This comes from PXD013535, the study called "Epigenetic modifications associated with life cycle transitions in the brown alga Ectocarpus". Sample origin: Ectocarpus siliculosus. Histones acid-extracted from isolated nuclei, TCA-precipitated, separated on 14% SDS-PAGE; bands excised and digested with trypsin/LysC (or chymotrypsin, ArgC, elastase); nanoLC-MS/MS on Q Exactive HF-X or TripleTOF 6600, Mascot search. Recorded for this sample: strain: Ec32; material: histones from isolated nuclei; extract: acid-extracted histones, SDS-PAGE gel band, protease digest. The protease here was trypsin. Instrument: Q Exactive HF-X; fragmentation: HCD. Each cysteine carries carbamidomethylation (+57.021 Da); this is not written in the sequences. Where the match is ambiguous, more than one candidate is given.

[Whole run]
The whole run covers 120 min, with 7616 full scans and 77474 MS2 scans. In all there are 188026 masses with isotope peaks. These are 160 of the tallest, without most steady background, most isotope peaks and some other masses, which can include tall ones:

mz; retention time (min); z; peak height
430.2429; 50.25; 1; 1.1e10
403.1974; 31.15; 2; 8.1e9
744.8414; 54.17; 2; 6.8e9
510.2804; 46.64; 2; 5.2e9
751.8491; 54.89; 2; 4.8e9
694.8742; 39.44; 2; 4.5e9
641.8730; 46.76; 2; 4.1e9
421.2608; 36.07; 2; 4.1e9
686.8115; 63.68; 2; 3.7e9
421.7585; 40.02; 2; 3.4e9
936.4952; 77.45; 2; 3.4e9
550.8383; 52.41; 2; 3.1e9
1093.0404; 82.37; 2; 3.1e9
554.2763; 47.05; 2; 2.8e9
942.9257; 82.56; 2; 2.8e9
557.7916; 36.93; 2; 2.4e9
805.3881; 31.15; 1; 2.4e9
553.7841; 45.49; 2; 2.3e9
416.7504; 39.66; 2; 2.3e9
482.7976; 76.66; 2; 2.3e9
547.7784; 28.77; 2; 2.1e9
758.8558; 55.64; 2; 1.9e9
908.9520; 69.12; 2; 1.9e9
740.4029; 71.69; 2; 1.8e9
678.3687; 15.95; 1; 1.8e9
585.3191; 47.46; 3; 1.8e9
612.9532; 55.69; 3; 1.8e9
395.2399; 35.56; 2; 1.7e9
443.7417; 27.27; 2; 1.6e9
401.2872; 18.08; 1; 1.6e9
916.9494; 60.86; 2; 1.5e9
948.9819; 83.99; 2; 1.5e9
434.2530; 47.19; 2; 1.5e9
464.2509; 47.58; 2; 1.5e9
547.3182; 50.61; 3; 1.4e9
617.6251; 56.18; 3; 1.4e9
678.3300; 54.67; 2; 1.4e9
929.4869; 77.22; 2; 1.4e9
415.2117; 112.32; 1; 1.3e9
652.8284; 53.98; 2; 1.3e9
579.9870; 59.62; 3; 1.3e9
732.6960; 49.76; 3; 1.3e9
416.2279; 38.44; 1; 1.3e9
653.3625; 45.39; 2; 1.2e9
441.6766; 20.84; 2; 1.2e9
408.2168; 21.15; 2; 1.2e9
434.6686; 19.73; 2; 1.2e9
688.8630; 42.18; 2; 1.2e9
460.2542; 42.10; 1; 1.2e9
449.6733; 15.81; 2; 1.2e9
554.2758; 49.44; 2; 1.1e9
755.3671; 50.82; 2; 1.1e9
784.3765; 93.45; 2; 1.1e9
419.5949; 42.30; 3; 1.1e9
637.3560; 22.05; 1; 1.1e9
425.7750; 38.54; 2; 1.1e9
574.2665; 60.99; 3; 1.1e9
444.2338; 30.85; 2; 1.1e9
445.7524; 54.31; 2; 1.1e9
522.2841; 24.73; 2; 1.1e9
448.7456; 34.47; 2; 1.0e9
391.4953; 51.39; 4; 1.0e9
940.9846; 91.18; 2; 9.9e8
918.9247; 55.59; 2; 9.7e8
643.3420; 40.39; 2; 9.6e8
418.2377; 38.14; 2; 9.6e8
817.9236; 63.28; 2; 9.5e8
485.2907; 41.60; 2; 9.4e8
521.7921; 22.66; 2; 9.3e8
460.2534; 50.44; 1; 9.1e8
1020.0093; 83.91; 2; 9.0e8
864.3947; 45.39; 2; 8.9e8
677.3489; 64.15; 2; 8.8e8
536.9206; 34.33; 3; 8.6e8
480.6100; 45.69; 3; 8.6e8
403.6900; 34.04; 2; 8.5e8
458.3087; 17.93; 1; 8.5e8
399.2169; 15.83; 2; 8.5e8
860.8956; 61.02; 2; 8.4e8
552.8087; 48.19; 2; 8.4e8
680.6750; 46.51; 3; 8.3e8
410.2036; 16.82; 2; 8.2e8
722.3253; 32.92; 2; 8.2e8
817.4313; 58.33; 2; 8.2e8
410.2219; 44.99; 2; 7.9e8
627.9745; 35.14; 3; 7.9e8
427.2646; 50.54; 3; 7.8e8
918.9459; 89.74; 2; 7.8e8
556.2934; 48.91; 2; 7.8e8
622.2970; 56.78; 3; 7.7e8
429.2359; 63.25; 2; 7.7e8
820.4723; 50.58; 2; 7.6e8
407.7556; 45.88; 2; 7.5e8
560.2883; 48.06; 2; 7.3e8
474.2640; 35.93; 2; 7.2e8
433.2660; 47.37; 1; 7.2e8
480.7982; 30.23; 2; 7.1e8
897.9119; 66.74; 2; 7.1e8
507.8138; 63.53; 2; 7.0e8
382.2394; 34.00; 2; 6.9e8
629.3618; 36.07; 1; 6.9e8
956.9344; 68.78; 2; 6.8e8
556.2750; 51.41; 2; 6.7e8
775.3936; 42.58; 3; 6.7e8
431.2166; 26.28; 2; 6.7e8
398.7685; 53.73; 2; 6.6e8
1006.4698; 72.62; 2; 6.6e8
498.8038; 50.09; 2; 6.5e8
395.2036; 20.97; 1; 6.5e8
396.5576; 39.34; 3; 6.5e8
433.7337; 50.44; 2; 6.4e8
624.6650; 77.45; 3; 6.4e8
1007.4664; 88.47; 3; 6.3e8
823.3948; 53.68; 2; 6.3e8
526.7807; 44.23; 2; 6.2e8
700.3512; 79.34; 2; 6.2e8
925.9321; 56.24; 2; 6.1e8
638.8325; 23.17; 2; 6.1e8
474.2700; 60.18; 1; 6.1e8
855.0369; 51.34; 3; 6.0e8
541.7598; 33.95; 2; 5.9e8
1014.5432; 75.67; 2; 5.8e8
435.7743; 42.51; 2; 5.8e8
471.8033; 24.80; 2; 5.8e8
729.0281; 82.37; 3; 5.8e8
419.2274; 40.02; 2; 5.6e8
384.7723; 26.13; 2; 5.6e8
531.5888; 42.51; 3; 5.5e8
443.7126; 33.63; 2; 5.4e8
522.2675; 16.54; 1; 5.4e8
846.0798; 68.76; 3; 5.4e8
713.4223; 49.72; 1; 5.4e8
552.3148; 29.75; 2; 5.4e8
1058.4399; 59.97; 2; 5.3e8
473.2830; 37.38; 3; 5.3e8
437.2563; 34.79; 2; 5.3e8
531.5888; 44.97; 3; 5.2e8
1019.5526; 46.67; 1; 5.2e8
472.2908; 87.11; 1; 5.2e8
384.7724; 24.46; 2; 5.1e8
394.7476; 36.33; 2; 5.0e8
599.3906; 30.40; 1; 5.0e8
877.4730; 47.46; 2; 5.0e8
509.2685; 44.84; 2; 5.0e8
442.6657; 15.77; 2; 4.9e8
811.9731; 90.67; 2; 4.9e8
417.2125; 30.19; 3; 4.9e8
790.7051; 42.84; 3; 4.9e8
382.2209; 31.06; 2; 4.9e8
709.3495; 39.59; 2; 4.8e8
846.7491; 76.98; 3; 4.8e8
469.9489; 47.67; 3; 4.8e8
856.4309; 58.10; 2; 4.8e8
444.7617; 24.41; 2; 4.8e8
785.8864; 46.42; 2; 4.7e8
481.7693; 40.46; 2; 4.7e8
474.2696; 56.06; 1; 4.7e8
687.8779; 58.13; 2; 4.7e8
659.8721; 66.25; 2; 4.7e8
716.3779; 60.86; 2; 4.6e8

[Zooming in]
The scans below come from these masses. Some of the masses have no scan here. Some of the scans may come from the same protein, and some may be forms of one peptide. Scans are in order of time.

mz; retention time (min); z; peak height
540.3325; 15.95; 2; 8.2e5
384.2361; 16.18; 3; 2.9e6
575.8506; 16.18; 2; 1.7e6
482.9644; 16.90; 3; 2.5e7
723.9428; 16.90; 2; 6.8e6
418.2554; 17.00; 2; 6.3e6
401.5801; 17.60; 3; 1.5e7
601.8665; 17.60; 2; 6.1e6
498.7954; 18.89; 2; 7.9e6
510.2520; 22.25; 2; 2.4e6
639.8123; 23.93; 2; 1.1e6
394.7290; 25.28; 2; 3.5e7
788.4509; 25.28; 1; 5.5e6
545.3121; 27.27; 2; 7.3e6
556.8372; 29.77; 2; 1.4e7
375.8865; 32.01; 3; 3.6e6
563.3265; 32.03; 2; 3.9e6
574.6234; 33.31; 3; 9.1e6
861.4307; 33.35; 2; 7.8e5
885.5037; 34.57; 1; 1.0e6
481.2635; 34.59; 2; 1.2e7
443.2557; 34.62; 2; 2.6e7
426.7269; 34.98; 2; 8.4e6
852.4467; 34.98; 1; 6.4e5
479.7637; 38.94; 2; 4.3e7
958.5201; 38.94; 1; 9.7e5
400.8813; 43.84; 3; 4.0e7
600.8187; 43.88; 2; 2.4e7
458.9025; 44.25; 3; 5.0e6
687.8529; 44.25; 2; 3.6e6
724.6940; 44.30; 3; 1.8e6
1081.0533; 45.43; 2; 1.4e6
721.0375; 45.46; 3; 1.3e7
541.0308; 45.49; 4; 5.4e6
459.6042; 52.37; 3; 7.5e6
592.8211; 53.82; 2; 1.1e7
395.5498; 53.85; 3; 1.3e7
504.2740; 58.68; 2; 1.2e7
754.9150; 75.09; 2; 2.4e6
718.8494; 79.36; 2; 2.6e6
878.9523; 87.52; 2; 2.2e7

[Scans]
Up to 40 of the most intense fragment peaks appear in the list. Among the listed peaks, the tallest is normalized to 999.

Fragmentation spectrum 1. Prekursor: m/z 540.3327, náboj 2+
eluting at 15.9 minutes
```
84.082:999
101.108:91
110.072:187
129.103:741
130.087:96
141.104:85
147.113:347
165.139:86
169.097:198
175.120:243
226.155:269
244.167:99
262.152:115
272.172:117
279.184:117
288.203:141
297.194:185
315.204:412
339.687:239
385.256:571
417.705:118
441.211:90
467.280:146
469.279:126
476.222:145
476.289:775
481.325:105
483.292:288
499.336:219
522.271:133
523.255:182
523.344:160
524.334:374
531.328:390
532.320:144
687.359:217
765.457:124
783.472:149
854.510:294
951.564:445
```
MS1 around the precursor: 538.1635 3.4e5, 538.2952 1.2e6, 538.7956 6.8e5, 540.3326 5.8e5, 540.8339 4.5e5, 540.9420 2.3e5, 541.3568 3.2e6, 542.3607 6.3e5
Leading candidate: KPAATKPAPAK (0.99)
Protein: Uncharacterized protein (Esi_0283_0013, D8LK88)
Annotated peaks: [(147.113, "y1+"), (315.204, "y3+"), (483.292, "y5+"), (783.472, "y8+"), (854.510, "y9+"), (951.564, "y10+"), (476.289, "y10++"), (226.155, "b2+"), (297.194, "b3+"), (469.279, "b5+"), (765.457, "b8+"), (467.280, "b10++"), (129.103, "y1-H2O+"), (130.087, "y1-NH3+"), (279.184, "b3-H2O+"), (101.108, "a1+"), (531.328, "precursor-H2O++"), (141.104, "int. PA-CO"), (169.097, "int. PA"), (84.082, "immonium K-NH3")]

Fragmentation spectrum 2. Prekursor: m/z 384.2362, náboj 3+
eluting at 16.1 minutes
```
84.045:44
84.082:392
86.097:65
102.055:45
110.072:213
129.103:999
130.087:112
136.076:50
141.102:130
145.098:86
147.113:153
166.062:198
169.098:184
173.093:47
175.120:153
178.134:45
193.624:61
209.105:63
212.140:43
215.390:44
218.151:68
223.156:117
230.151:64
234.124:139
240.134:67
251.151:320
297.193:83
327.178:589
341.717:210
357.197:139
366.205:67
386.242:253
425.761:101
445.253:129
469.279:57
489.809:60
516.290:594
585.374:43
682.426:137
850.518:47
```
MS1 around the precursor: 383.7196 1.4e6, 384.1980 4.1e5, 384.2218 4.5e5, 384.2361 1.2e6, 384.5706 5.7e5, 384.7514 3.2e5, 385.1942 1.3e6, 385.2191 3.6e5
Leading candidate: ATKPAPAKPAAK (0.99)
Protein: Uncharacterized protein (Esi_0283_0013, D8LK88)
Annotated peaks: [(147.113, "y1+"), (218.151, "y2+"), (145.098, "y3++"), (386.242, "y4+"), (193.624, "y4++"), (585.374, "y6+"), (682.426, "y7+"), (341.717, "y7++"), (850.518, "y9+"), (425.761, "y9++"), (489.809, "y10++"), (173.093, "b2+"), (469.279, "b5+"), (129.103, "y1-H2O+"), (130.087, "y1-NH3+"), (240.134, "int. APA"), (297.193, "int. KPA"), (84.082, "immonium K-NH3")]

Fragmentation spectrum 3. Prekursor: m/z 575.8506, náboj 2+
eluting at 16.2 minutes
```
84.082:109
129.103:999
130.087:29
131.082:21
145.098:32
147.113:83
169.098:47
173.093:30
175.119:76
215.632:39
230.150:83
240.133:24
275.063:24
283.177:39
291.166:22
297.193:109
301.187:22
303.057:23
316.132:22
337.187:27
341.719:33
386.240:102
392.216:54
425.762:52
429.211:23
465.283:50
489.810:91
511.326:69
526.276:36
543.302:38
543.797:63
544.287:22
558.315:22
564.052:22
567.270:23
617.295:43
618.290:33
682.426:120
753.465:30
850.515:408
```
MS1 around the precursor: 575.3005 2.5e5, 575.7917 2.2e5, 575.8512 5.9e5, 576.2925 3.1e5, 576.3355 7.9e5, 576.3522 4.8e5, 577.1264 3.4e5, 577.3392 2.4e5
Same neutral mass as scan 2, in a different charge state and at about the same time. The peaks in common include scan 2's b2+, y1+, y4+, y7+, y7++, y9+, y9++ and y10++.
Leading candidate: ATKPAPAKPAAK (0.99)
Protein: Uncharacterized protein (Esi_0283_0013, D8LK88)
Annotated peaks: [(147.113, "y1+"), (386.240, "y4+"), (682.426, "y7+"), (341.719, "y7++"), (753.465, "y8+"), (850.515, "y9+"), (425.762, "y9++"), (489.810, "y10++"), (173.093, "b2+"), (301.187, "b3+"), (129.103, "y1-H2O+"), (130.087, "y1-NH3+"), (283.177, "b3-H2O+"), (145.098, "a2+"), (240.133, "int. APA"), (297.193, "int. KPA"), (337.187, "int. PAPA"), (465.283, "int. PAPAK"), (84.082, "immonium K-NH3")]

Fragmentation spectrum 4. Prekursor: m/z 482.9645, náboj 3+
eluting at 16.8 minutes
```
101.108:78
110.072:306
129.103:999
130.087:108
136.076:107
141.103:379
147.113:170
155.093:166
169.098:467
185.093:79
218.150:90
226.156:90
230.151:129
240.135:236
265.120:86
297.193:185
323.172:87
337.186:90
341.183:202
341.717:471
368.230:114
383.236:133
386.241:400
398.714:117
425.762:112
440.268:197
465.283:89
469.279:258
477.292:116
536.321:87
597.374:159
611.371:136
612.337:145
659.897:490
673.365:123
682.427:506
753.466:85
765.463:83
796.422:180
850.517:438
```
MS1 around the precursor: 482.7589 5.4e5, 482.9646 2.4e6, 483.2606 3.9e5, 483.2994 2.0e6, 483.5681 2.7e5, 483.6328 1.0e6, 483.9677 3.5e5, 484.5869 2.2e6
Against scan 2, the neutral mass is about 296.18 Da heavier. Shared peaks include that scan's y1+, y2+, y4+, y7+, y7++, y9+ and y9++. Shifted by that mass: scan 2's b2+ to 469.279 (b5+ here), b5+ to 765.463 (b8+ here).
Leading candidate: KPAATKPAPAKPAAK (0.99)
Protein: Uncharacterized protein (Esi_0283_0013, D8LK88)
Annotated peaks: [(147.113, "y1+"), (218.150, "y2+"), (386.241, "y4+"), (682.427, "y7+"), (341.717, "y7++"), (753.466, "y8+"), (850.517, "y9+"), (425.762, "y9++"), (611.371, "y13++"), (659.897, "y14++"), (440.268, "y14+++"), (226.156, "b2+"), (297.193, "b3+"), (368.230, "b4+"), (469.279, "b5+"), (597.374, "b6+"), (765.463, "b8+"), (383.236, "b8++"), (129.103, "y1-H2O+"), (130.087, "y1-NH3+"), (101.108, "a1+"), (477.292, "precursor-NH3+++"), (141.103, "int. PA-CO"), (169.098, "int. PA"), (230.151, "int. TK"), (240.135, "int. PAA"), (337.186, "int. PAPA"), (341.183, "int. PAAT"), (465.283, "int. PAPAK"), (536.321, "int. PAKPAA")]

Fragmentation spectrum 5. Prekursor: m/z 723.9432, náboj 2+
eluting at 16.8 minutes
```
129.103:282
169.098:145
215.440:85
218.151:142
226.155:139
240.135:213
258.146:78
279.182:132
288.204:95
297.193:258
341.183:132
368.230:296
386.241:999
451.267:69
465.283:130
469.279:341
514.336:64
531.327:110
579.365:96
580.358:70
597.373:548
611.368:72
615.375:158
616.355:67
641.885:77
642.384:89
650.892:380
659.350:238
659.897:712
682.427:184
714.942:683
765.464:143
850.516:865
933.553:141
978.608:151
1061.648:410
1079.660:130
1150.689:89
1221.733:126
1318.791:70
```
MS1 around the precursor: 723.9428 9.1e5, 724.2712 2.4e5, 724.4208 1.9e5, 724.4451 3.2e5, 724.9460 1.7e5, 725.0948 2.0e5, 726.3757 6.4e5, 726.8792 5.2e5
The same neutral mass as scan 4, at another charge and at about the same time. The peaks in common include that scan's b6+, b8+, y2+, y4+, y7+, y9+, y13++ and y14++.
Leading candidate: KPAATKPAPAKPAAK (0.99)
Protein: Uncharacterized protein (Esi_0283_0013, D8LK88)
Annotated peaks: [(218.151, "y2+"), (386.241, "y4+"), (514.336, "y5+"), (682.427, "y7+"), (850.516, "y9+"), (978.608, "y10+"), (1079.660, "y11+"), (1150.689, "y12+"), (1221.733, "y13+"), (611.368, "y13++"), (1318.791, "y14+"), (659.897, "y14++"), (226.155, "b2+"), (297.193, "b3+"), (368.230, "b4+"), (469.279, "b5+"), (597.373, "b6+"), (765.464, "b8+"), (933.553, "b10+"), (1061.648, "b11+"), (531.327, "b11++"), (615.375, "b13++"), (650.892, "b14++"), (129.103, "y1-H2O+"), (279.182, "b3-H2O+"), (451.267, "b5-H2O+"), (579.365, "b6-H2O+"), (641.885, "b14-H2O++"), (642.384, "b14-NH3++"), (714.942, "precursor-H2O++"), (169.098, "int. PA"), (240.135, "int. PAA"), (341.183, "int. PAAT"), (465.283, "int. PAPAK")]

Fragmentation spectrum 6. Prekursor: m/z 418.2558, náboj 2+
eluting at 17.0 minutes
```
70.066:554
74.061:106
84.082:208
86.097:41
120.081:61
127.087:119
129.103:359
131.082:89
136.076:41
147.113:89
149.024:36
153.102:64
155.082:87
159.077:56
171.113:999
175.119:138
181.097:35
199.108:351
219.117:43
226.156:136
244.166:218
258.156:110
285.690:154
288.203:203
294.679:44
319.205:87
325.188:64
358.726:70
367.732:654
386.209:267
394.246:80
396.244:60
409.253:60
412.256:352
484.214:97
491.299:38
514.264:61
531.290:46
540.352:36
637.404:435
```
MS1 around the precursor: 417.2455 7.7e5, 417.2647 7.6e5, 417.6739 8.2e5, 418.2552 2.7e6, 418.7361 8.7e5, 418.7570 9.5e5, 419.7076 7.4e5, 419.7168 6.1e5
Leading candidate: TPPKPAPK (0.99)
Protein: Uncharacterized protein (Esi_0283_0013, D8LK88)
Annotated peaks: [(147.113, "y1+"), (244.166, "y2+"), (412.256, "y4+"), (540.352, "y5+"), (637.404, "y6+"), (319.205, "y6++"), (367.732, "y7++"), (199.108, "b2+"), (129.103, "y1-H2O+"), (226.156, "y2-H2O+"), (394.246, "y4-H2O+"), (181.097, "b2-H2O+"), (74.061, "a1+"), (171.113, "a2+"), (409.253, "precursor-H2O++"), (491.299, "int. PPKPA"), (70.066, "immonium P"), (84.082, "immonium K-NH3")]

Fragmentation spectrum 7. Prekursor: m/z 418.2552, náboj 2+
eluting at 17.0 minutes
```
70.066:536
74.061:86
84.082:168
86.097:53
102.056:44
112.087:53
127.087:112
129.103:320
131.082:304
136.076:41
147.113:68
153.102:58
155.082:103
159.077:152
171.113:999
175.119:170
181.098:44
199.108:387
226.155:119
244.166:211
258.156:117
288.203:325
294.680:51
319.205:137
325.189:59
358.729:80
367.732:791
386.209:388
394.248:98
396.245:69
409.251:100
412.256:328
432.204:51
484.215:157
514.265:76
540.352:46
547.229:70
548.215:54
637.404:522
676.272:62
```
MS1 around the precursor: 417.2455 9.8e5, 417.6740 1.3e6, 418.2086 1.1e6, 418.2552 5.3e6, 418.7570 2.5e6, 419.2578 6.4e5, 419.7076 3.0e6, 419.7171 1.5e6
Same precursor as scan 6 and at about the same time. The peaks in common include that scan's b2+, y1+, y2+, y4+, y5+, y6+, y6++ and y7++.
Leading candidate: TPPKPAPK (0.99)
Protein: Uncharacterized protein (Esi_0283_0013, D8LK88)
Annotated peaks: [(147.113, "y1+"), (244.166, "y2+"), (412.256, "y4+"), (540.352, "y5+"), (637.404, "y6+"), (319.205, "y6++"), (367.732, "y7++"), (199.108, "b2+"), (129.103, "y1-H2O+"), (226.155, "y2-H2O+"), (394.248, "y4-H2O+"), (181.098, "b2-H2O+"), (74.061, "a1+"), (171.113, "a2+"), (409.251, "precursor-H2O++"), (70.066, "immonium P"), (84.082, "immonium K-NH3")]

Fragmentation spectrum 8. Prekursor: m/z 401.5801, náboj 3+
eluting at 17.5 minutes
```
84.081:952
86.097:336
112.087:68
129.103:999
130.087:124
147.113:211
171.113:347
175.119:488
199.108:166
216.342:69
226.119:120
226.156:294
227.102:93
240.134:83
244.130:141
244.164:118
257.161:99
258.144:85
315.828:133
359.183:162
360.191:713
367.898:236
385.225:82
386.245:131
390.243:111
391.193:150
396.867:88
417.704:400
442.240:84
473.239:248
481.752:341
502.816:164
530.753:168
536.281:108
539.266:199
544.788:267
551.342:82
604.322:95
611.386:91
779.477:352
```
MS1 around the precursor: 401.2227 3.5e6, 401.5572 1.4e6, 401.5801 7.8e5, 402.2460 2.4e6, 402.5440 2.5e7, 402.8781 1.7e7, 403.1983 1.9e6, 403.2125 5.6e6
Against scan 6, the neutral mass is about 367.22 Da heavier. The peaks in common include that scan's b2+ and y1+. Shifted by that mass, divided by the ion's charge: that scan's y2+ to 611.386 (y6+ here), y4+ to 779.477 (y8+ here), y6++ to 502.816 (y10++ here), y7++ to 551.342 (y11++ here).
Leading candidate: TPPKPAPKPAAK (0.99)
Protein: Uncharacterized protein (Esi_0283_0013, D8LK88)
Annotated peaks: [(147.113, "y1+"), (611.386, "y6+"), (779.477, "y8+"), (390.243, "y8++"), (502.816, "y10++"), (551.342, "y11++"), (367.898, "y11+++"), (199.108, "b2+"), (129.103, "y1-H2O+"), (130.087, "y1-NH3+"), (171.113, "a2+"), (84.081, "immonium K-NH3")]

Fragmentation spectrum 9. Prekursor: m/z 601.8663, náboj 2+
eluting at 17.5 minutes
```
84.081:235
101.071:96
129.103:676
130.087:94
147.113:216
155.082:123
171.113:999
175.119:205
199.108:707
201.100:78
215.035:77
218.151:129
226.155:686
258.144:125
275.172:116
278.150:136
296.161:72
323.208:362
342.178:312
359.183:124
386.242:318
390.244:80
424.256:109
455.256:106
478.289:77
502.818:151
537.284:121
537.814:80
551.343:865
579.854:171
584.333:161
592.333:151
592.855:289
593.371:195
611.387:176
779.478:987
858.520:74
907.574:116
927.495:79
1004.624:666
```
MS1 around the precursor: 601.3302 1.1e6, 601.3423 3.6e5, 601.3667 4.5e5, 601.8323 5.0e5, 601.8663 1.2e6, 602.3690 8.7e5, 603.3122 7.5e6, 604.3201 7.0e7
The same neutral mass as scan 8, in a different charge state and at about the same time. The peaks in common include that scan's b2+, y1+, y6+, y8+, y8++, y10++ and y11++.
Leading candidate: TPPKPAPKPAAK (0.99)
Protein: Uncharacterized protein (Esi_0283_0013, D8LK88)
Annotated peaks: [(147.113, "y1+"), (218.151, "y2+"), (386.242, "y4+"), (611.387, "y6+"), (779.478, "y8+"), (390.244, "y8++"), (907.574, "y9+"), (1004.624, "y10+"), (502.818, "y10++"), (551.343, "y11++"), (199.108, "b2+"), (296.161, "b3+"), (424.256, "b4+"), (129.103, "y1-H2O+"), (130.087, "y1-NH3+"), (278.150, "b3-H2O+"), (171.113, "a2+"), (226.155, "int. PK"), (323.208, "int. PPK"), (84.081, "immonium K-NH3")]

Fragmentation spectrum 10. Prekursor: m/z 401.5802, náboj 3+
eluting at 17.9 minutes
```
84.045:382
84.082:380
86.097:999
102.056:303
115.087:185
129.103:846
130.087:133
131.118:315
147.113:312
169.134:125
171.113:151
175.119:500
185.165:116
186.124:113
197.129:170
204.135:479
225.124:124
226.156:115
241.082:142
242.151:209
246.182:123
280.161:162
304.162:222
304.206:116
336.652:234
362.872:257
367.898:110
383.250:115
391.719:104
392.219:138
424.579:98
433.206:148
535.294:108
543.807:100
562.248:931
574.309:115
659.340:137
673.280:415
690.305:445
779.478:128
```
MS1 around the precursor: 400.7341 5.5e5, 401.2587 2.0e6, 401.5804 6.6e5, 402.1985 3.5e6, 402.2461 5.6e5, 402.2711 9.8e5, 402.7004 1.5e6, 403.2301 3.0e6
The same precursor as scan 8 and at about the same time. The peaks in common include scan 8's y1+, y8+ and y11+++.
Leading candidate: TPPKPAPKPAAK (0.60)
Protein: Uncharacterized protein (Esi_0283_0013, D8LK88), if the peptide is right
Annotated peaks: [(147.113, "y1+"), (779.478, "y8+"), (367.898, "y11+++"), (129.103, "y1-H2O+"), (130.087, "y1-NH3+"), (171.113, "a2+"), (84.082, "immonium K-NH3")]

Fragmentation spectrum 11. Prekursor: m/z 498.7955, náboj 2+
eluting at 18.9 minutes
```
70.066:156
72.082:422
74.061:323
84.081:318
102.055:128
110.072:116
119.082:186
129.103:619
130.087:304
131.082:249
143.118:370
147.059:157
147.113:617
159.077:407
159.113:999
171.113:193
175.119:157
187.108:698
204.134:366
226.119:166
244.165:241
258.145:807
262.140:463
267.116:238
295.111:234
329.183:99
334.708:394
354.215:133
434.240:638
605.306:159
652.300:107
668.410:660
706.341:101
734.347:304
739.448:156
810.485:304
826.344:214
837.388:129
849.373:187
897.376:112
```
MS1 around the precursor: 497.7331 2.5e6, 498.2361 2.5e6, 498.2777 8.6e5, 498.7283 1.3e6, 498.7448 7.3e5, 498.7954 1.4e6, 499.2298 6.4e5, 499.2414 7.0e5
Leading candidate: SVAAPAPQKK (0.90)
Protein: Uncharacterized protein (Esi_0283_0013, D8LK88)
Annotated peaks: [(147.113, "y1+"), (668.410, "y6+"), (334.708, "y6++"), (739.448, "y7+"), (810.485, "y8+"), (187.108, "b2+"), (258.145, "b3+"), (329.183, "b4+"), (129.103, "y1-H2O+"), (130.087, "y1-NH3+"), (159.113, "a2+"), (143.118, "int. VA-CO"), (171.113, "int. VA"), (226.119, "int. PQ"), (354.215, "int. PQK"), (70.066, "immonium P"), (72.082, "immonium V"), (84.081, "immonium K-NH3")]

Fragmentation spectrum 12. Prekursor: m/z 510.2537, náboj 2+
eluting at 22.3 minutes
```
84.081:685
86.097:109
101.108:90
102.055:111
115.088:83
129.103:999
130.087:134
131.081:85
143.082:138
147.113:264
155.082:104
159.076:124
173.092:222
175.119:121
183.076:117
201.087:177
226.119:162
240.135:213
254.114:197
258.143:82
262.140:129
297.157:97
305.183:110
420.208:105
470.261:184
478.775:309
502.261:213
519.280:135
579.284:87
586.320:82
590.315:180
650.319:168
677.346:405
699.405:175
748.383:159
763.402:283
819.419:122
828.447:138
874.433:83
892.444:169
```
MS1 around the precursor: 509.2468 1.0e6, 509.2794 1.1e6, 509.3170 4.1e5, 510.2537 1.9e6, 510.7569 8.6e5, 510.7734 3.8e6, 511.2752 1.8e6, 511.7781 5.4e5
Leading candidate: EAAASAVDSAK (0.99)
Protein: Uncharacterized protein (Esi_0283_0013, D8LK88)
Annotated peaks: [(147.113, "y1+"), (305.183, "y3+"), (420.208, "y4+"), (519.280, "y5+"), (590.315, "y6+"), (677.346, "y7+"), (748.383, "y8+"), (819.419, "y9+"), (201.087, "b2+"), (129.103, "y1-H2O+"), (130.087, "y1-NH3+"), (183.076, "b2-H2O+"), (254.114, "b3-H2O+"), (102.055, "a1+"), (173.092, "a2+"), (84.081, "immonium K-NH3"), (101.108, "immonium K")]
Likely also present: KELAGM[Oxidation]IDK [z=2] - b2+ 258.143, y2+ 262.140, y5+ 579.284, y6+ 650.319, y7+ 763.402, b8+ 874.433, y8+ 892.444

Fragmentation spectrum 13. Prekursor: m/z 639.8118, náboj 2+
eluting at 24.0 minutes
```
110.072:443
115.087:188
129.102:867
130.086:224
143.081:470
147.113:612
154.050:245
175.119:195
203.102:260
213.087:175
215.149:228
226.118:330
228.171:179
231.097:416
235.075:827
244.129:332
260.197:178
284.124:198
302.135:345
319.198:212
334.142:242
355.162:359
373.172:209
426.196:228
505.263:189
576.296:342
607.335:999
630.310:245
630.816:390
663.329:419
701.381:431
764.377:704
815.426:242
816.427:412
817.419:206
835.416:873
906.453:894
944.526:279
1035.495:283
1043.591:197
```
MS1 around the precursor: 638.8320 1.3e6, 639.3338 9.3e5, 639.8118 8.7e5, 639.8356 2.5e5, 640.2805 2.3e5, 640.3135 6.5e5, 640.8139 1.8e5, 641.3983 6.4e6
Leading candidate: AATEAATSAADTAK (0.99)
Protein: Uncharacterized protein (Esi_0283_0013, D8LK88)
Annotated peaks: [(147.113, "y1+"), (319.198, "y3+"), (505.263, "y5+"), (576.296, "y6+"), (663.329, "y7+"), (764.377, "y8+"), (835.416, "y9+"), (906.453, "y10+"), (1035.495, "y11+"), (143.081, "b2+"), (244.129, "b3+"), (373.172, "b4+"), (129.102, "y1-H2O+"), (130.086, "y1-NH3+"), (226.118, "b3-H2O+"), (355.162, "b4-H2O+"), (426.196, "b5-H2O+"), (115.087, "a2+"), (203.102, "int. TE-CO"), (213.087, "int. TE-H2O"), (231.097, "int. TE"), (284.124, "int. ATE-H2O"), (302.135, "int. ATE")]

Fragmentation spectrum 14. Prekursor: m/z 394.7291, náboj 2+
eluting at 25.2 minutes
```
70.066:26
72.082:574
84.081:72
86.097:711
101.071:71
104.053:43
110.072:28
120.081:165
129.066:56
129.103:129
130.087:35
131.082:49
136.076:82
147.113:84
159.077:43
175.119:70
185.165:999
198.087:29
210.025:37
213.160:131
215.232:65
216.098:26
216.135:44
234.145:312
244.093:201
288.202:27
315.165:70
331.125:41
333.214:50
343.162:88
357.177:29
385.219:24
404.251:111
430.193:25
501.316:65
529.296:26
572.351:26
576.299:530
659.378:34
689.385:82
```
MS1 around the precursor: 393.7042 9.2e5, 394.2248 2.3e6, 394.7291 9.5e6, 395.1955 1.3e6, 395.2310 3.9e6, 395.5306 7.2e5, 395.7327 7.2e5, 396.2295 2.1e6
Leading candidate: VIGDAVSK (0.99)
Protein: Uncharacterized protein (Esi_0283_0013, D8LK88)
Annotated peaks: [(147.113, "y1+"), (234.145, "y2+"), (333.214, "y3+"), (404.251, "y4+"), (576.299, "y6+"), (689.385, "y7+"), (213.160, "b2+"), (129.103, "y1-H2O+"), (130.087, "y1-NH3+"), (216.135, "y2-H2O+"), (185.165, "a2+"), (244.093, "int. GDA"), (343.162, "int. GDAV"), (357.177, "int. IGDA"), (72.082, "immonium V"), (84.081, "immonium K-NH3"), (86.097, "immonium L/I")]

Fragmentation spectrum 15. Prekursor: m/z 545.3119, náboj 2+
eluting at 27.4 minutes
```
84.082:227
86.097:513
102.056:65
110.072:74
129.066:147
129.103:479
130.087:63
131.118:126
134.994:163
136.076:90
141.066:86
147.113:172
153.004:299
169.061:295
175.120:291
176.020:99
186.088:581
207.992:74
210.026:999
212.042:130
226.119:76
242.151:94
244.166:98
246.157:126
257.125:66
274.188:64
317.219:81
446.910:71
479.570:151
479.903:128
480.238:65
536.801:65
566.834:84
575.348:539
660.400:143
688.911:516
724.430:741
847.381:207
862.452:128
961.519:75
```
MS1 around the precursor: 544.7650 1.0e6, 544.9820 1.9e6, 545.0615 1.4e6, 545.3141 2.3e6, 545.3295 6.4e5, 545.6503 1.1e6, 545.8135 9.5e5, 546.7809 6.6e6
Leading candidate: KVDETVASIK (0.90)
Protein: Uncharacterized protein (Esi_0283_0013, D8LK88)
Annotated peaks: [(147.113, "y1+"), (862.452, "y8+"), (961.519, "y9+"), (129.103, "y1-H2O+"), (130.087, "y1-NH3+"), (536.801, "precursor-NH3++"), (84.082, "immonium K-NH3"), (86.097, "immonium L/I"), (102.056, "immonium E")]

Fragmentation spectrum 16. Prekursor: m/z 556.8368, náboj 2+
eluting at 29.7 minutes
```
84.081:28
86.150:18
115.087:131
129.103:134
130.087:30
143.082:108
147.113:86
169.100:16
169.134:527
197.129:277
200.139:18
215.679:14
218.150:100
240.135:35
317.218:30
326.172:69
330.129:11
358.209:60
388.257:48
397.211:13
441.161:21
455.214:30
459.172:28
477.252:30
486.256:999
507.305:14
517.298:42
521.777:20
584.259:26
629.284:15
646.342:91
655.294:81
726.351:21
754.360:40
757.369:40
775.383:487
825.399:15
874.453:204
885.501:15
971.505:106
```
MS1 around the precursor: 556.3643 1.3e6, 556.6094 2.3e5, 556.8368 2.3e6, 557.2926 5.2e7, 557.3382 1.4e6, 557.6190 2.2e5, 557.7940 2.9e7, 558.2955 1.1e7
Leading candidate: VKELTAIPNK (0.90)
Protein: Uncharacterized protein (Esi_0283_0013, D8LK88)
Annotated peaks: [(147.113, "y1+"), (358.209, "y3+"), (885.501, "y8+"), (507.305, "y9++"), (129.103, "y1-H2O+"), (130.087, "y1-NH3+"), (84.081, "immonium K-NH3")]
Likely also present: AAPVEEEAVAK [z=2] - b2+ 143.082, y2+ 218.150, b3+ 240.135, y3+ 317.218, y4+ 388.257, y5+ 517.298, y6+ 646.342, y7+ 775.383, y8+ 874.453, y9+ 971.505

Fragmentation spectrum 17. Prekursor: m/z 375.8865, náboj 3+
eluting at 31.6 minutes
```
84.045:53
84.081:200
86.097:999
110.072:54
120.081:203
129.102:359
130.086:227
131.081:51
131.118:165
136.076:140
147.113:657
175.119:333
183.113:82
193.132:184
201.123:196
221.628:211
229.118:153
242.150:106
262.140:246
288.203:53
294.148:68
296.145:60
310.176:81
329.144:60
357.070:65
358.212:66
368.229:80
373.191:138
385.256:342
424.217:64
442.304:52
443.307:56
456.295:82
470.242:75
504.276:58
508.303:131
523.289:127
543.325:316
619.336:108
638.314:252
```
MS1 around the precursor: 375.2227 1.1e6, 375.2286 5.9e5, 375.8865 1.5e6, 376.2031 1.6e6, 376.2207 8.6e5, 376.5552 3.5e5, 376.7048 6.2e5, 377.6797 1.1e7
Leading candidate: KM[Oxidation]PPLSAPLR (0.99)
Protein: Uncharacterized protein (Esi_0283_0013, D8LK88)
Annotated peaks: [(175.119, "y1+"), (288.203, "y2+"), (385.256, "y3+"), (193.132, "y3++"), (456.295, "y4+"), (543.325, "y5+"), (373.191, "b3+"), (470.242, "b4+"), (368.229, "y3-NH3+"), (84.081, "immonium K-NH3"), (86.097, "immonium L/I")]

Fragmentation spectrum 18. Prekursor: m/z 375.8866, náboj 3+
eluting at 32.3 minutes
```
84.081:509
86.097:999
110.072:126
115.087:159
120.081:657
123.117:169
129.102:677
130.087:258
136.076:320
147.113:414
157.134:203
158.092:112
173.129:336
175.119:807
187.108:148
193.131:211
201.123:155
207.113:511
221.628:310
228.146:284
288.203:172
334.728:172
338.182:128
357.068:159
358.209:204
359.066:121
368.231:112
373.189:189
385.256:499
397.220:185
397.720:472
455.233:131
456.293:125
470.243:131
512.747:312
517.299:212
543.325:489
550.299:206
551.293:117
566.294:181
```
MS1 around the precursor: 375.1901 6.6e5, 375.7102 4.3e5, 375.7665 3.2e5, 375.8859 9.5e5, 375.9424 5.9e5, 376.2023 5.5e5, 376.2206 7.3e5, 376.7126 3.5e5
The same precursor as scan 17. Shared peaks include scan 17's b3+, b4+, y1+, y2+, y3+, y3++, y4+ and y5+.
Leading candidate: KM[Oxidation]PPLSAPLR (0.99)
Protein: Uncharacterized protein (Esi_0283_0013, D8LK88)
Annotated peaks: [(175.119, "y1+"), (288.203, "y2+"), (385.256, "y3+"), (193.131, "y3++"), (456.293, "y4+"), (543.325, "y5+"), (373.189, "b3+"), (470.243, "b4+"), (158.092, "y1-NH3+"), (368.231, "y3-NH3+"), (455.233, "int. M[Oxidation]PPL"), (84.081, "immonium K-NH3"), (86.097, "immonium L/I")]

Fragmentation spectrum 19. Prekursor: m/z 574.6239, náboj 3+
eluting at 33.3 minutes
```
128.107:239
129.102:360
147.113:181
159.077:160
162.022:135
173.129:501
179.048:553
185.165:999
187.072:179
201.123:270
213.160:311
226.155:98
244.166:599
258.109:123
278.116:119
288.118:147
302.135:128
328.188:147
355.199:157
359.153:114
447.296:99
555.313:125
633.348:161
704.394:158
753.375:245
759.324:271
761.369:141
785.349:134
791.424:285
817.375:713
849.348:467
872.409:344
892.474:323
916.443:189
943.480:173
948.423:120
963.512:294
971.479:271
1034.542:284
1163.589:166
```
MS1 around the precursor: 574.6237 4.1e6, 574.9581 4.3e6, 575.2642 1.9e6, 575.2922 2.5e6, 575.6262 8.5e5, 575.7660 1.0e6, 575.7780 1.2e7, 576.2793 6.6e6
Leading candidate: VTDAATEAATSAADTAKK (0.99)
Protein: Uncharacterized protein (Esi_0283_0013, D8LK88)
Annotated peaks: [(147.113, "y1+"), (447.296, "y4+"), (633.348, "y6+"), (704.394, "y7+"), (791.424, "y8+"), (892.474, "y9+"), (963.512, "y10+"), (1034.542, "y11+"), (1163.589, "y12+"), (761.369, "y16++"), (201.123, "b2+"), (129.102, "y1-H2O+"), (173.129, "a2+"), (258.109, "int. DAA"), (288.118, "int. TDA"), (302.135, "int. ATE"), (359.153, "int. TDAA")]

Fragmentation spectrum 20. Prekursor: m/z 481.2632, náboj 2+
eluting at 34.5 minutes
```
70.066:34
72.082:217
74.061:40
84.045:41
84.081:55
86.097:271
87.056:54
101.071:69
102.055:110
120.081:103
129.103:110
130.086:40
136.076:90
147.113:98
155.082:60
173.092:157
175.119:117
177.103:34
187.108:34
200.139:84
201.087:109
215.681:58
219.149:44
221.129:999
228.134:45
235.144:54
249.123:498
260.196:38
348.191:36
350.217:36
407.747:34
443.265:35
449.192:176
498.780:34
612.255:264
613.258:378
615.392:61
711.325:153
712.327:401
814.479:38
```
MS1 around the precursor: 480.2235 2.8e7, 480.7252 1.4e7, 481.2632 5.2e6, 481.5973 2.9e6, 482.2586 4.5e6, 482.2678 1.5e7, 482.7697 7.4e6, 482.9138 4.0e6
Leading candidate: VDETVASIK (0.90)
Protein: Uncharacterized protein (Esi_0283_0013, D8LK88)
Annotated peaks: [(147.113, "y1+"), (260.196, "y2+"), (129.103, "y1-H2O+"), (130.086, "y1-NH3+"), (187.108, "a2+"), (72.082, "immonium V"), (74.061, "immonium T"), (84.045, "immonium E-H2O"), (84.081, "immonium K-NH3"), (86.097, "immonium L/I"), (102.055, "immonium E")]

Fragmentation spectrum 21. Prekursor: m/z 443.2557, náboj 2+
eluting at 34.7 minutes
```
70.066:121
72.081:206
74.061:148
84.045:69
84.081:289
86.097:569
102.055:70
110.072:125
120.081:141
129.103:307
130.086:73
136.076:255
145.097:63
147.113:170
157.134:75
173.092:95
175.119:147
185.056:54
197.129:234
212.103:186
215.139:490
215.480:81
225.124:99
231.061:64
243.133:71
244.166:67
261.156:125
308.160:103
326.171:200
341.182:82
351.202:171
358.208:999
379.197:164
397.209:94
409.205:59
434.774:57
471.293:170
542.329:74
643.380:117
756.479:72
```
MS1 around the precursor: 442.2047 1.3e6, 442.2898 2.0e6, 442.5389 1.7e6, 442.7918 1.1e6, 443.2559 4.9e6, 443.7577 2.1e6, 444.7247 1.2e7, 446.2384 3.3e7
Leading candidate: ELTAIPNK (0.99)
Protein: Uncharacterized protein (Esi_0283_0013, D8LK88)
Annotated peaks: [(147.113, "y1+"), (261.156, "y2+"), (358.208, "y3+"), (471.293, "y4+"), (542.329, "y5+"), (643.380, "y6+"), (243.133, "b2+"), (129.103, "y1-H2O+"), (130.086, "y1-NH3+"), (341.182, "y3-NH3+"), (225.124, "b2-H2O+"), (326.171, "b3-H2O+"), (397.209, "b4-H2O+"), (102.055, "a1+"), (215.139, "a2+"), (145.097, "int. TA-CO"), (173.092, "int. TA"), (212.103, "int. PN"), (70.066, "immonium P"), (74.061, "immonium T"), (84.045, "immonium E-H2O"), (84.081, "immonium K-NH3"), (86.097, "immonium L/I")]

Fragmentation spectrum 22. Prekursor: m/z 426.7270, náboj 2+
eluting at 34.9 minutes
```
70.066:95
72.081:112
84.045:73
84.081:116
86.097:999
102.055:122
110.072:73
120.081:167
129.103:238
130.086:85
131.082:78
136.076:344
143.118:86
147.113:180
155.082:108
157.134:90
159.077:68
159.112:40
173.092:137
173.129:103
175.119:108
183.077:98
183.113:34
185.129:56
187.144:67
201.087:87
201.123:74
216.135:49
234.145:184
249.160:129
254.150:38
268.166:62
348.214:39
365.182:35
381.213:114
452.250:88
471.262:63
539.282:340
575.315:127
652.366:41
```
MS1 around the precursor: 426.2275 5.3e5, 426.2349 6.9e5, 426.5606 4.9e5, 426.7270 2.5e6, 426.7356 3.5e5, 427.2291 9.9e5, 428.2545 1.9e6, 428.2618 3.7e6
Leading candidate: EAISAFSK (0.99)
Protein: Uncharacterized protein (Esi_0283_0013, D8LK88)
Annotated peaks: [(147.113, "y1+"), (234.145, "y2+"), (381.213, "y3+"), (452.250, "y4+"), (539.282, "y5+"), (652.366, "y6+"), (201.087, "b2+"), (129.103, "y1-H2O+"), (130.086, "y1-NH3+"), (216.135, "y2-H2O+"), (183.077, "b2-H2O+"), (102.055, "a1+"), (173.092, "a2+"), (131.082, "int. SA-CO"), (157.134, "int. AI-CO"), (159.077, "int. SA"), (173.129, "int. IS-CO"), (183.113, "int. IS-H2O"), (185.129, "int. AI"), (201.123, "int. IS"), (84.045, "immonium E-H2O"), (84.081, "immonium K-NH3"), (86.097, "immonium L/I"), (120.081, "immonium F")]

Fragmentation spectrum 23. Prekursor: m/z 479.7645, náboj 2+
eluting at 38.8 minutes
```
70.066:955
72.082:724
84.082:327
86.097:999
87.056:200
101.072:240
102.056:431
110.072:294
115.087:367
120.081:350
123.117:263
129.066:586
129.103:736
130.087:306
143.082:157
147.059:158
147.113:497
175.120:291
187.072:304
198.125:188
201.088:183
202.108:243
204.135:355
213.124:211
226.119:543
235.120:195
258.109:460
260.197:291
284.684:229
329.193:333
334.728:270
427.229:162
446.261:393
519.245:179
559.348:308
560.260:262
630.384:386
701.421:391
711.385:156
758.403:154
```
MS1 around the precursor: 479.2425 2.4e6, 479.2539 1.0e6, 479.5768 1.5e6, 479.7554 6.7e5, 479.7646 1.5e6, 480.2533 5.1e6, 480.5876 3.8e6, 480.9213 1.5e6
Leading candidate: AGEAALGELK (0.99)
Protein: Uncharacterized protein (Esi_0283_0013, D8LK88)
Annotated peaks: [(147.113, "y1+"), (260.197, "y2+"), (446.261, "y4+"), (559.348, "y5+"), (630.384, "y6+"), (701.421, "y7+"), (129.066, "b2+"), (258.109, "b3+"), (129.103, "y1-H2O+"), (130.087, "y1-NH3+"), (101.072, "a2+"), (84.082, "immonium K-NH3"), (86.097, "immonium L/I"), (102.056, "immonium E")]

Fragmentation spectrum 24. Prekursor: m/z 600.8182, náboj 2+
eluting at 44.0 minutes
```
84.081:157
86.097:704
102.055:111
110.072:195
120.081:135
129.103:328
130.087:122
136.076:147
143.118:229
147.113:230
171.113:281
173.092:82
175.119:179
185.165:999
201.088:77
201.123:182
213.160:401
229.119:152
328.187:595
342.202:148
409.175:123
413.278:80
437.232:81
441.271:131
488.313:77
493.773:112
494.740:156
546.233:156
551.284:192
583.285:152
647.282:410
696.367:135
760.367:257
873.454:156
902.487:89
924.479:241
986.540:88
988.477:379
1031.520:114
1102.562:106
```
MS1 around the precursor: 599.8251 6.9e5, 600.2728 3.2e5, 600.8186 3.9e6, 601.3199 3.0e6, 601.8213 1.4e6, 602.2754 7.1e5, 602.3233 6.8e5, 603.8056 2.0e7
Leading candidate: VLDLITHM[Oxidation]DK (0.99)
Protein: Glyceraldehyde-3-phosphate dehydrogenase (Esi_0378_0002, D7FZL5)
Annotated peaks: [(147.113, "y1+"), (409.175, "y3+"), (546.233, "y4+"), (647.282, "y5+"), (760.367, "y6+"), (873.454, "y7+"), (437.232, "y7++"), (988.477, "y8+"), (494.740, "y8++"), (551.284, "y9++"), (213.160, "b2+"), (328.187, "b3+"), (441.271, "b4+"), (129.103, "y1-H2O+"), (130.087, "y1-NH3+"), (583.285, "y5-CH4SO+"), (696.367, "y6-CH4SO+"), (924.479, "y8-CH4SO+"), (185.165, "a2+"), (413.278, "a4+"), (201.123, "int. LD-CO"), (229.119, "int. LD"), (342.202, "int. LDL"), (84.081, "immonium K-NH3"), (86.097, "immonium L/I"), (110.072, "immonium H")]

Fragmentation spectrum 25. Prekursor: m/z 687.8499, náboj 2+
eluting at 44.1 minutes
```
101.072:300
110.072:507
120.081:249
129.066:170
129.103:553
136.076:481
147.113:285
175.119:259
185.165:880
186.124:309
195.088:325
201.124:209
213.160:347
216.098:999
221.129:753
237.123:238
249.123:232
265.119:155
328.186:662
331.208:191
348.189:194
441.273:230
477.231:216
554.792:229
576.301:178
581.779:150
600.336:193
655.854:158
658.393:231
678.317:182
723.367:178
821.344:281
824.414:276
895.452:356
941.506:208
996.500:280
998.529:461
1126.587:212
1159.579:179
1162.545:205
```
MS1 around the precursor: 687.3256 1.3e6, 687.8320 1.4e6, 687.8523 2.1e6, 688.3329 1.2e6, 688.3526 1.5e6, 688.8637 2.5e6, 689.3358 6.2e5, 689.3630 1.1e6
Against scan 24, the neutral mass is about 174.06 Da heavier. Recurring here: scan 24's b2+, b3+ and b4+. Moved by the same mass, divided by the ion's charge: scan 24's y5+ to 821.344 (y7+ here), y8+ to 1162.545 (y10+ here), y8++ to 581.779 (y10++ here).
Leading candidate: VLDLITHM[Oxidation]DKSS (0.90)
Protein: Glyceraldehyde-3-phosphate dehydrogenase (Esi_0378_0002, D7FZL5)
Annotated peaks: [(821.344, "y7+"), (1162.545, "y10+"), (581.779, "y10++"), (213.160, "b2+"), (328.186, "b3+"), (441.273, "b4+"), (185.165, "a2+"), (655.854, "precursor-CH4SO++"), (110.072, "immonium H")]
Likely also present: TNYTATFVENSK [z=2] - y1+ 147.113, b2+ 216.098, y3+ 348.189, y4+ 477.231, y5+ 576.301, y6+ 723.367, y7+ 824.414, y8+ 895.452, y9+ 996.500

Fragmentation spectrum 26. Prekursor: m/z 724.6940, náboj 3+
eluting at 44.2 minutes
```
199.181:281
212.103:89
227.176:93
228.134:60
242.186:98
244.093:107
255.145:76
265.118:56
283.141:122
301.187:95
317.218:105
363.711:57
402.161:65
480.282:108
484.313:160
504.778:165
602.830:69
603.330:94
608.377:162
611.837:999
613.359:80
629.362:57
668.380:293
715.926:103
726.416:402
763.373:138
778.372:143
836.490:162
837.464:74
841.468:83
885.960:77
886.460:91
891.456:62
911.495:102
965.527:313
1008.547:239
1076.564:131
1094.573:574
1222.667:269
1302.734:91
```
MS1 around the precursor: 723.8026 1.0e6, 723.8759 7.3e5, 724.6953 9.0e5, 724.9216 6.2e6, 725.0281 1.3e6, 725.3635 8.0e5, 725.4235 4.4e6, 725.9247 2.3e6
Leading candidate: DGAASPPPAGNSAAPGGAPPAGGSIK (0.60)
Protein: Uncharacterized protein (Esi_0283_0013, D8LK88), if the peptide is right
Annotated peaks: [(629.362, "y7+"), (726.416, "y8+"), (363.711, "y8++"), (911.495, "y11+"), (1008.547, "y12+"), (504.778, "y12++"), (885.960, "y21++"), (244.093, "b3+"), (402.161, "b5+"), (242.186, "y2-H2O+"), (886.460, "y21++ M+1")]
Likely also present: LLKEEIDKYGIK [z=2] - b2+ 227.176, y3+ 317.218, y4+ 480.282, b4+ 484.313, y5+ 608.377, b5+ 613.359, y7+ 836.490, b7+ 841.468, y8+ 965.527, y9+ 1094.573, y10+ 1222.667, b11+ 1302.734

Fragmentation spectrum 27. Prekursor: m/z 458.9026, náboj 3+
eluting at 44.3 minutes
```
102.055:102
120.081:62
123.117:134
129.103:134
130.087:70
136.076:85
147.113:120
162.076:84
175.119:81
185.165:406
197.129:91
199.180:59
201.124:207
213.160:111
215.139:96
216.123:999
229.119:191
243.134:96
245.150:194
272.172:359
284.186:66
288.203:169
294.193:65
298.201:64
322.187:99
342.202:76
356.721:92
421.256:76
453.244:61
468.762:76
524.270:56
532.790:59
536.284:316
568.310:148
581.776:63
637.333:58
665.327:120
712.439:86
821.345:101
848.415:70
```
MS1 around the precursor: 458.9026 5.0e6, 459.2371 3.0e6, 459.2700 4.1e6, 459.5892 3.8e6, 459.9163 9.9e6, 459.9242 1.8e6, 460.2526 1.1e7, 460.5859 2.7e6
The same neutral mass as scan 25, in a different charge state and at about the same time. The peaks in common include that scan's b2+, y7+ and y10++.
Leading candidate: VLDLITHM[Oxidation]DKSS (0.90)
Protein: Glyceraldehyde-3-phosphate dehydrogenase (Esi_0378_0002, D7FZL5)
Annotated peaks: [(821.345, "y7+"), (524.270, "y9++"), (581.776, "y10++"), (213.160, "b2+"), (185.165, "a2+")]

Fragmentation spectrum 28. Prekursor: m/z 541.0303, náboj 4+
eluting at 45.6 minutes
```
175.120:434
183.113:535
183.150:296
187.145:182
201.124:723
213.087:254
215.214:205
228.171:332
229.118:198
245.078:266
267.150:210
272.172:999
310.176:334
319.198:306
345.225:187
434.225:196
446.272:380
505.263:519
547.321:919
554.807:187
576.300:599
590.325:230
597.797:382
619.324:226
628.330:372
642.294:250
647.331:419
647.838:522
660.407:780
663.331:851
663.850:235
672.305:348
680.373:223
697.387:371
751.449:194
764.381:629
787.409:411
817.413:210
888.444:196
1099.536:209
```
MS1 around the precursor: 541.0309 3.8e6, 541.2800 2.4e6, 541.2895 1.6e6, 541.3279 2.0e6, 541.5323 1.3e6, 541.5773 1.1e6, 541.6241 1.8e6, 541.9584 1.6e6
Against scan 13, the neutral mass is about 882.48 Da heavier. The peaks in common include that scan's y3+, y5+, y6+, y7+ and y8+.
Leading candidate: KVPDKVTDAATEAATSAADTAK (0.90)
Protein: Uncharacterized protein (Esi_0283_0013, D8LK88)
Annotated peaks: [(319.198, "y3+"), (434.225, "y4+"), (505.263, "y5+"), (576.300, "y6+"), (663.331, "y7+"), (764.381, "y8+"), (228.171, "b2+"), (628.330, "b12++"), (663.850, "b13++"), (201.124, "y2-NH3+"), (817.413, "y9-H2O+"), (888.444, "y10-H2O+"), (554.807, "b11-H2O++"), (619.324, "b12-H2O++")]

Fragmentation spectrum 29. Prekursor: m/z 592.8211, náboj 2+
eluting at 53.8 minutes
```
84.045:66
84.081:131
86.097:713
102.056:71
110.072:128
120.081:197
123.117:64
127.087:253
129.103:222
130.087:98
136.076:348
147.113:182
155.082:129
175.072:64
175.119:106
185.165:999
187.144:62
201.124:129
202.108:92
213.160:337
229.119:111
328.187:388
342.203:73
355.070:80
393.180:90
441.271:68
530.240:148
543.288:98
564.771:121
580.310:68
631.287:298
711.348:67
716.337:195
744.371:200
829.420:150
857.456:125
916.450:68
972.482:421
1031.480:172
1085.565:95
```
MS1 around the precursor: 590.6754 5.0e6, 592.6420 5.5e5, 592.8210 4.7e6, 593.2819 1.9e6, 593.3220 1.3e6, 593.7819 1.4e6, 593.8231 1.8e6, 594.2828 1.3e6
Against scan 24, the neutral mass is about 15.99 Da lighter. The peaks in common include that scan's b2+, b3+, b4+ and y1+. Shifted by that mass: that scan's y3+ to 393.180, y4+ to 530.240, y5+ to 631.287, y6+ to 744.371, y7+ to 857.456.
Leading candidate: VLDLITHMDK (0.99)
Protein: Glyceraldehyde-3-phosphate dehydrogenase (Esi_0378_0002, D7FZL5)
Annotated peaks: [(147.113, "y1+"), (393.180, "y3+"), (530.240, "y4+"), (631.287, "y5+"), (744.371, "y6+"), (857.456, "y7+"), (972.482, "y8+"), (1085.565, "y9+"), (543.288, "y9++"), (213.160, "b2+"), (328.187, "b3+"), (441.271, "b4+"), (129.103, "y1-H2O+"), (130.087, "y1-NH3+"), (185.165, "a2+"), (201.124, "int. LD-CO"), (229.119, "int. LD"), (342.203, "int. LDL"), (84.081, "immonium K-NH3"), (86.097, "immonium L/I"), (110.072, "immonium H")]

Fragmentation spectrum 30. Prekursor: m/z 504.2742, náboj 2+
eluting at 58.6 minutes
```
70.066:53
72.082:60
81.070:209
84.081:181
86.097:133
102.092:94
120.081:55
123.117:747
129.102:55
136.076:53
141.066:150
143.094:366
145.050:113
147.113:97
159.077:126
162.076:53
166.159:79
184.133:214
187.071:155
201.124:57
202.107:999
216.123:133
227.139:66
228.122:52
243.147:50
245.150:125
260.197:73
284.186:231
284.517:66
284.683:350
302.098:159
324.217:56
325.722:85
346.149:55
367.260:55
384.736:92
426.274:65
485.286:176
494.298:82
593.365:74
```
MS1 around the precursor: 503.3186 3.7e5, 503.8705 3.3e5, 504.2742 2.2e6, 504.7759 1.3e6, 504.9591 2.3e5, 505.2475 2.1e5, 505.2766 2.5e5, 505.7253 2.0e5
Leading candidate: ADDLVAYIK (0.99)
Protein: Uncharacterized protein (Esi_0283_0013, D8LK88)
Annotated peaks: [(147.113, "y1+"), (260.197, "y2+"), (494.298, "y4+"), (593.365, "y5+"), (187.071, "b2+"), (302.098, "b3+"), (129.102, "y1-H2O+"), (159.077, "a2+"), (72.082, "immonium V"), (84.081, "immonium K-NH3"), (86.097, "immonium L/I"), (136.076, "immonium Y")]

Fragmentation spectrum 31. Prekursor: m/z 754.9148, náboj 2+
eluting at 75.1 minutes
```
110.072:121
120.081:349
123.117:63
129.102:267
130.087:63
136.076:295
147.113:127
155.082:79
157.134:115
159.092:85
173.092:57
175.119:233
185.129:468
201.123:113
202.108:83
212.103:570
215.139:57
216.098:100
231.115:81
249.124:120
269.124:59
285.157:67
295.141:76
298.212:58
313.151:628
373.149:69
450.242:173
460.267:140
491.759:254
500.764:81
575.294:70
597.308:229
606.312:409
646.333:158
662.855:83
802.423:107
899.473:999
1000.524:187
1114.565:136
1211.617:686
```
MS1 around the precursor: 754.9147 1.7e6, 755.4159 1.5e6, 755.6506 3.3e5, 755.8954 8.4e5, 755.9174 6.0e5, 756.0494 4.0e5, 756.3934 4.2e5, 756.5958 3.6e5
Leading candidate: LAIPNTPGVADVWR (0.99)
Protein: RHD3c, RHD3/Sey1 family GTPase involved in the ER-to-Golgi traffic (RHD3c, D8LCC3)
Annotated peaks: [(175.119, "y1+"), (460.267, "y3+"), (575.294, "y4+"), (646.333, "y5+"), (802.423, "y7+"), (899.473, "y8+"), (450.242, "y8++"), (1000.524, "y9+"), (500.764, "y9++"), (1114.565, "y10+"), (1211.617, "y11+"), (606.312, "y11++"), (662.855, "y12++"), (185.129, "b2+"), (298.212, "b3+"), (491.759, "y9-H2O++"), (597.308, "y11-H2O++"), (157.134, "a2+"), (155.082, "int. PG"), (212.103, "int. PN"), (216.098, "int. NT"), (295.141, "int. PNT-H2O"), (313.151, "int. PNT"), (159.092, "immonium W")]

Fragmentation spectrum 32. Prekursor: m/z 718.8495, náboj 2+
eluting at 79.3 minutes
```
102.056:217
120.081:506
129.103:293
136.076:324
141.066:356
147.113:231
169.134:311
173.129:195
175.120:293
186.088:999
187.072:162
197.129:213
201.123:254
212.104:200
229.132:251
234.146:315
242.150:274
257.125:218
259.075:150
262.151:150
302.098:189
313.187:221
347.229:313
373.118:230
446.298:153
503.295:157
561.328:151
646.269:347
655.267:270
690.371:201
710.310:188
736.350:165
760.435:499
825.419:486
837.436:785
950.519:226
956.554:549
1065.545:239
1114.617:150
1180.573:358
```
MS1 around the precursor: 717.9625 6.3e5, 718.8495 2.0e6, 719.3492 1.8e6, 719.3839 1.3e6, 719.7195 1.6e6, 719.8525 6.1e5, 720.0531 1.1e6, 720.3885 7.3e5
Leading candidate: GGAADDIFEDVLSK (0.99)
Protein: Uncharacterized protein (Esi_0073_0143, D7G6E9)
Annotated peaks: [(147.113, "y1+"), (234.146, "y2+"), (347.229, "y3+"), (446.298, "y4+"), (561.328, "y5+"), (690.371, "y6+"), (837.436, "y7+"), (950.519, "y8+"), (1065.545, "y9+"), (1180.573, "y10+"), (186.088, "b3+"), (257.125, "b4+"), (129.103, "y1-H2O+"), (229.132, "a4+"), (302.098, "int. ADD"), (102.056, "immonium E"), (120.081, "immonium F")]
Likely also present: LQAMIEAGEVGTPVSAVLQSR [z=3] - y1+ 175.120, b2+ 242.150, y2+ 262.151, b3+ 313.187, y4+ 503.295, y7+ 760.435, y9+ 956.554, y11+ 1114.617

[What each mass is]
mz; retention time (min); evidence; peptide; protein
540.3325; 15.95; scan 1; KPAATKPAPAK; Uncharacterized protein (D8LK88)
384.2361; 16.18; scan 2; ATKPAPAKPAAK; Uncharacterized protein (D8LK88)
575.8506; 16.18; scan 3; ATKPAPAKPAAK; Uncharacterized protein (D8LK88)
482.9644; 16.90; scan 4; KPAATKPAPAKPAAK; Uncharacterized protein (D8LK88)
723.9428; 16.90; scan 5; KPAATKPAPAKPAAK; Uncharacterized protein (D8LK88)
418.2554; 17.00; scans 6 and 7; TPPKPAPK; Uncharacterized protein (D8LK88)
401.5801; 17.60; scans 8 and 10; TPPKPAPKPAAK; Uncharacterized protein (D8LK88)
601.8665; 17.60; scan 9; TPPKPAPKPAAK; Uncharacterized protein (D8LK88)
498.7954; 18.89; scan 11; SVAAPAPQKK; Uncharacterized protein (D8LK88)
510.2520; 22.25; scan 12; EAAASAVDSAK; Uncharacterized protein (D8LK88)
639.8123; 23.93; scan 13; AATEAATSAADTAK; Uncharacterized protein (D8LK88)
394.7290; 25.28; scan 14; VIGDAVSK; Uncharacterized protein (D8LK88)
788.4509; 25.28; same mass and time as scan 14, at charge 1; VIGDAVSK; Uncharacterized protein (D8LK88)
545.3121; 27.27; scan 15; KVDETVASIK; Uncharacterized protein (D8LK88)
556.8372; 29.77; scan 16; VKELTAIPNK; Uncharacterized protein (D8LK88)
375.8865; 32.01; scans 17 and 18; KM[Oxidation]PPLSAPLR; Uncharacterized protein (D8LK88)
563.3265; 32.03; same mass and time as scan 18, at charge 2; KM[Oxidation]PPLSAPLR; Uncharacterized protein (D8LK88)
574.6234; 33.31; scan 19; VTDAATEAATSAADTAKK; Uncharacterized protein (D8LK88)
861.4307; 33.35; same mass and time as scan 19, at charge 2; VTDAATEAATSAADTAKK; Uncharacterized protein (D8LK88)
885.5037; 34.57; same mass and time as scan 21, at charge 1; ELTAIPNK; Uncharacterized protein (D8LK88)
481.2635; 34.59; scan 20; VDETVASIK; Uncharacterized protein (D8LK88)
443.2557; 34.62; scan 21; ELTAIPNK; Uncharacterized protein (D8LK88)
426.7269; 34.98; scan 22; EAISAFSK; Uncharacterized protein (D8LK88)
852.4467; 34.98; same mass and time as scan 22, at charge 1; EAISAFSK; Uncharacterized protein (D8LK88)
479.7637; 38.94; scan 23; AGEAALGELK; Uncharacterized protein (D8LK88)
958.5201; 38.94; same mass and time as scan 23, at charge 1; AGEAALGELK; Uncharacterized protein (D8LK88)
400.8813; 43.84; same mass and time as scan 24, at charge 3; VLDLITHM[Oxidation]DK; Glyceraldehyde-3-phosphate dehydrogenase (D7FZL5)
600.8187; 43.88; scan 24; VLDLITHM[Oxidation]DK; Glyceraldehyde-3-phosphate dehydrogenase (D7FZL5)
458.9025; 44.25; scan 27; VLDLITHM[Oxidation]DKSS; Glyceraldehyde-3-phosphate dehydrogenase (D7FZL5)
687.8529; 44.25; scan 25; VLDLITHM[Oxidation]DKSS; Glyceraldehyde-3-phosphate dehydrogenase (D7FZL5)
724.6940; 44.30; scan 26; DGAASPPPAGNSAAPGGAPPAGGSIK (uncertain); Uncharacterized protein (D8LK88), if the peptide is right
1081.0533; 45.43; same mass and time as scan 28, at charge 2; KVPDKVTDAATEAATSAADTAK; Uncharacterized protein (D8LK88)
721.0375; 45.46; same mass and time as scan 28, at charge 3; KVPDKVTDAATEAATSAADTAK; Uncharacterized protein (D8LK88)
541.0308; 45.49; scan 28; KVPDKVTDAATEAATSAADTAK; Uncharacterized protein (D8LK88)
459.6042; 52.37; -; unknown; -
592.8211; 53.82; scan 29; VLDLITHMDK; Glyceraldehyde-3-phosphate dehydrogenase (D7FZL5)
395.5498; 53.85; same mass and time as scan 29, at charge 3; VLDLITHMDK; Glyceraldehyde-3-phosphate dehydrogenase (D7FZL5)
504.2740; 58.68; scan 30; ADDLVAYIK; Uncharacterized protein (D8LK88)
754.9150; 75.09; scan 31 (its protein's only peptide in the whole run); LAIPNTPGVADVWR; RHD3c (rests on one peptide)
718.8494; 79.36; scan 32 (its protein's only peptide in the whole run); GGAADDIFEDVLSK; Uncharacterized protein (D7G6E9) (rests on one peptide)
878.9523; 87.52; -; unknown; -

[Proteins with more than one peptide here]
- Scans 1, 2, 3, 4, 5, 6, 7, 8, 9, 11, 12, 13, 14, 15, 16, 17, 18, 19, 20, 21, 22, 23, 28 and 30: 19 peptides of Uncharacterized protein (Esi_0283_0013, D8LK88). These scans cover residues 150-157, 279-289, 295-304, 318-326, 372-404, 410-427, 495-506, 512-526, 531-540 and 550-559 of its 902 residues. Scans 10 and 26 may belong here too.
- Scans 24, 25, 27 and 29: 2 peptides of Glyceraldehyde-3-phosphate dehydrogenase (Esi_0378_0002, D7FZL5). These scans cover residues 313-324 of its 324 residues.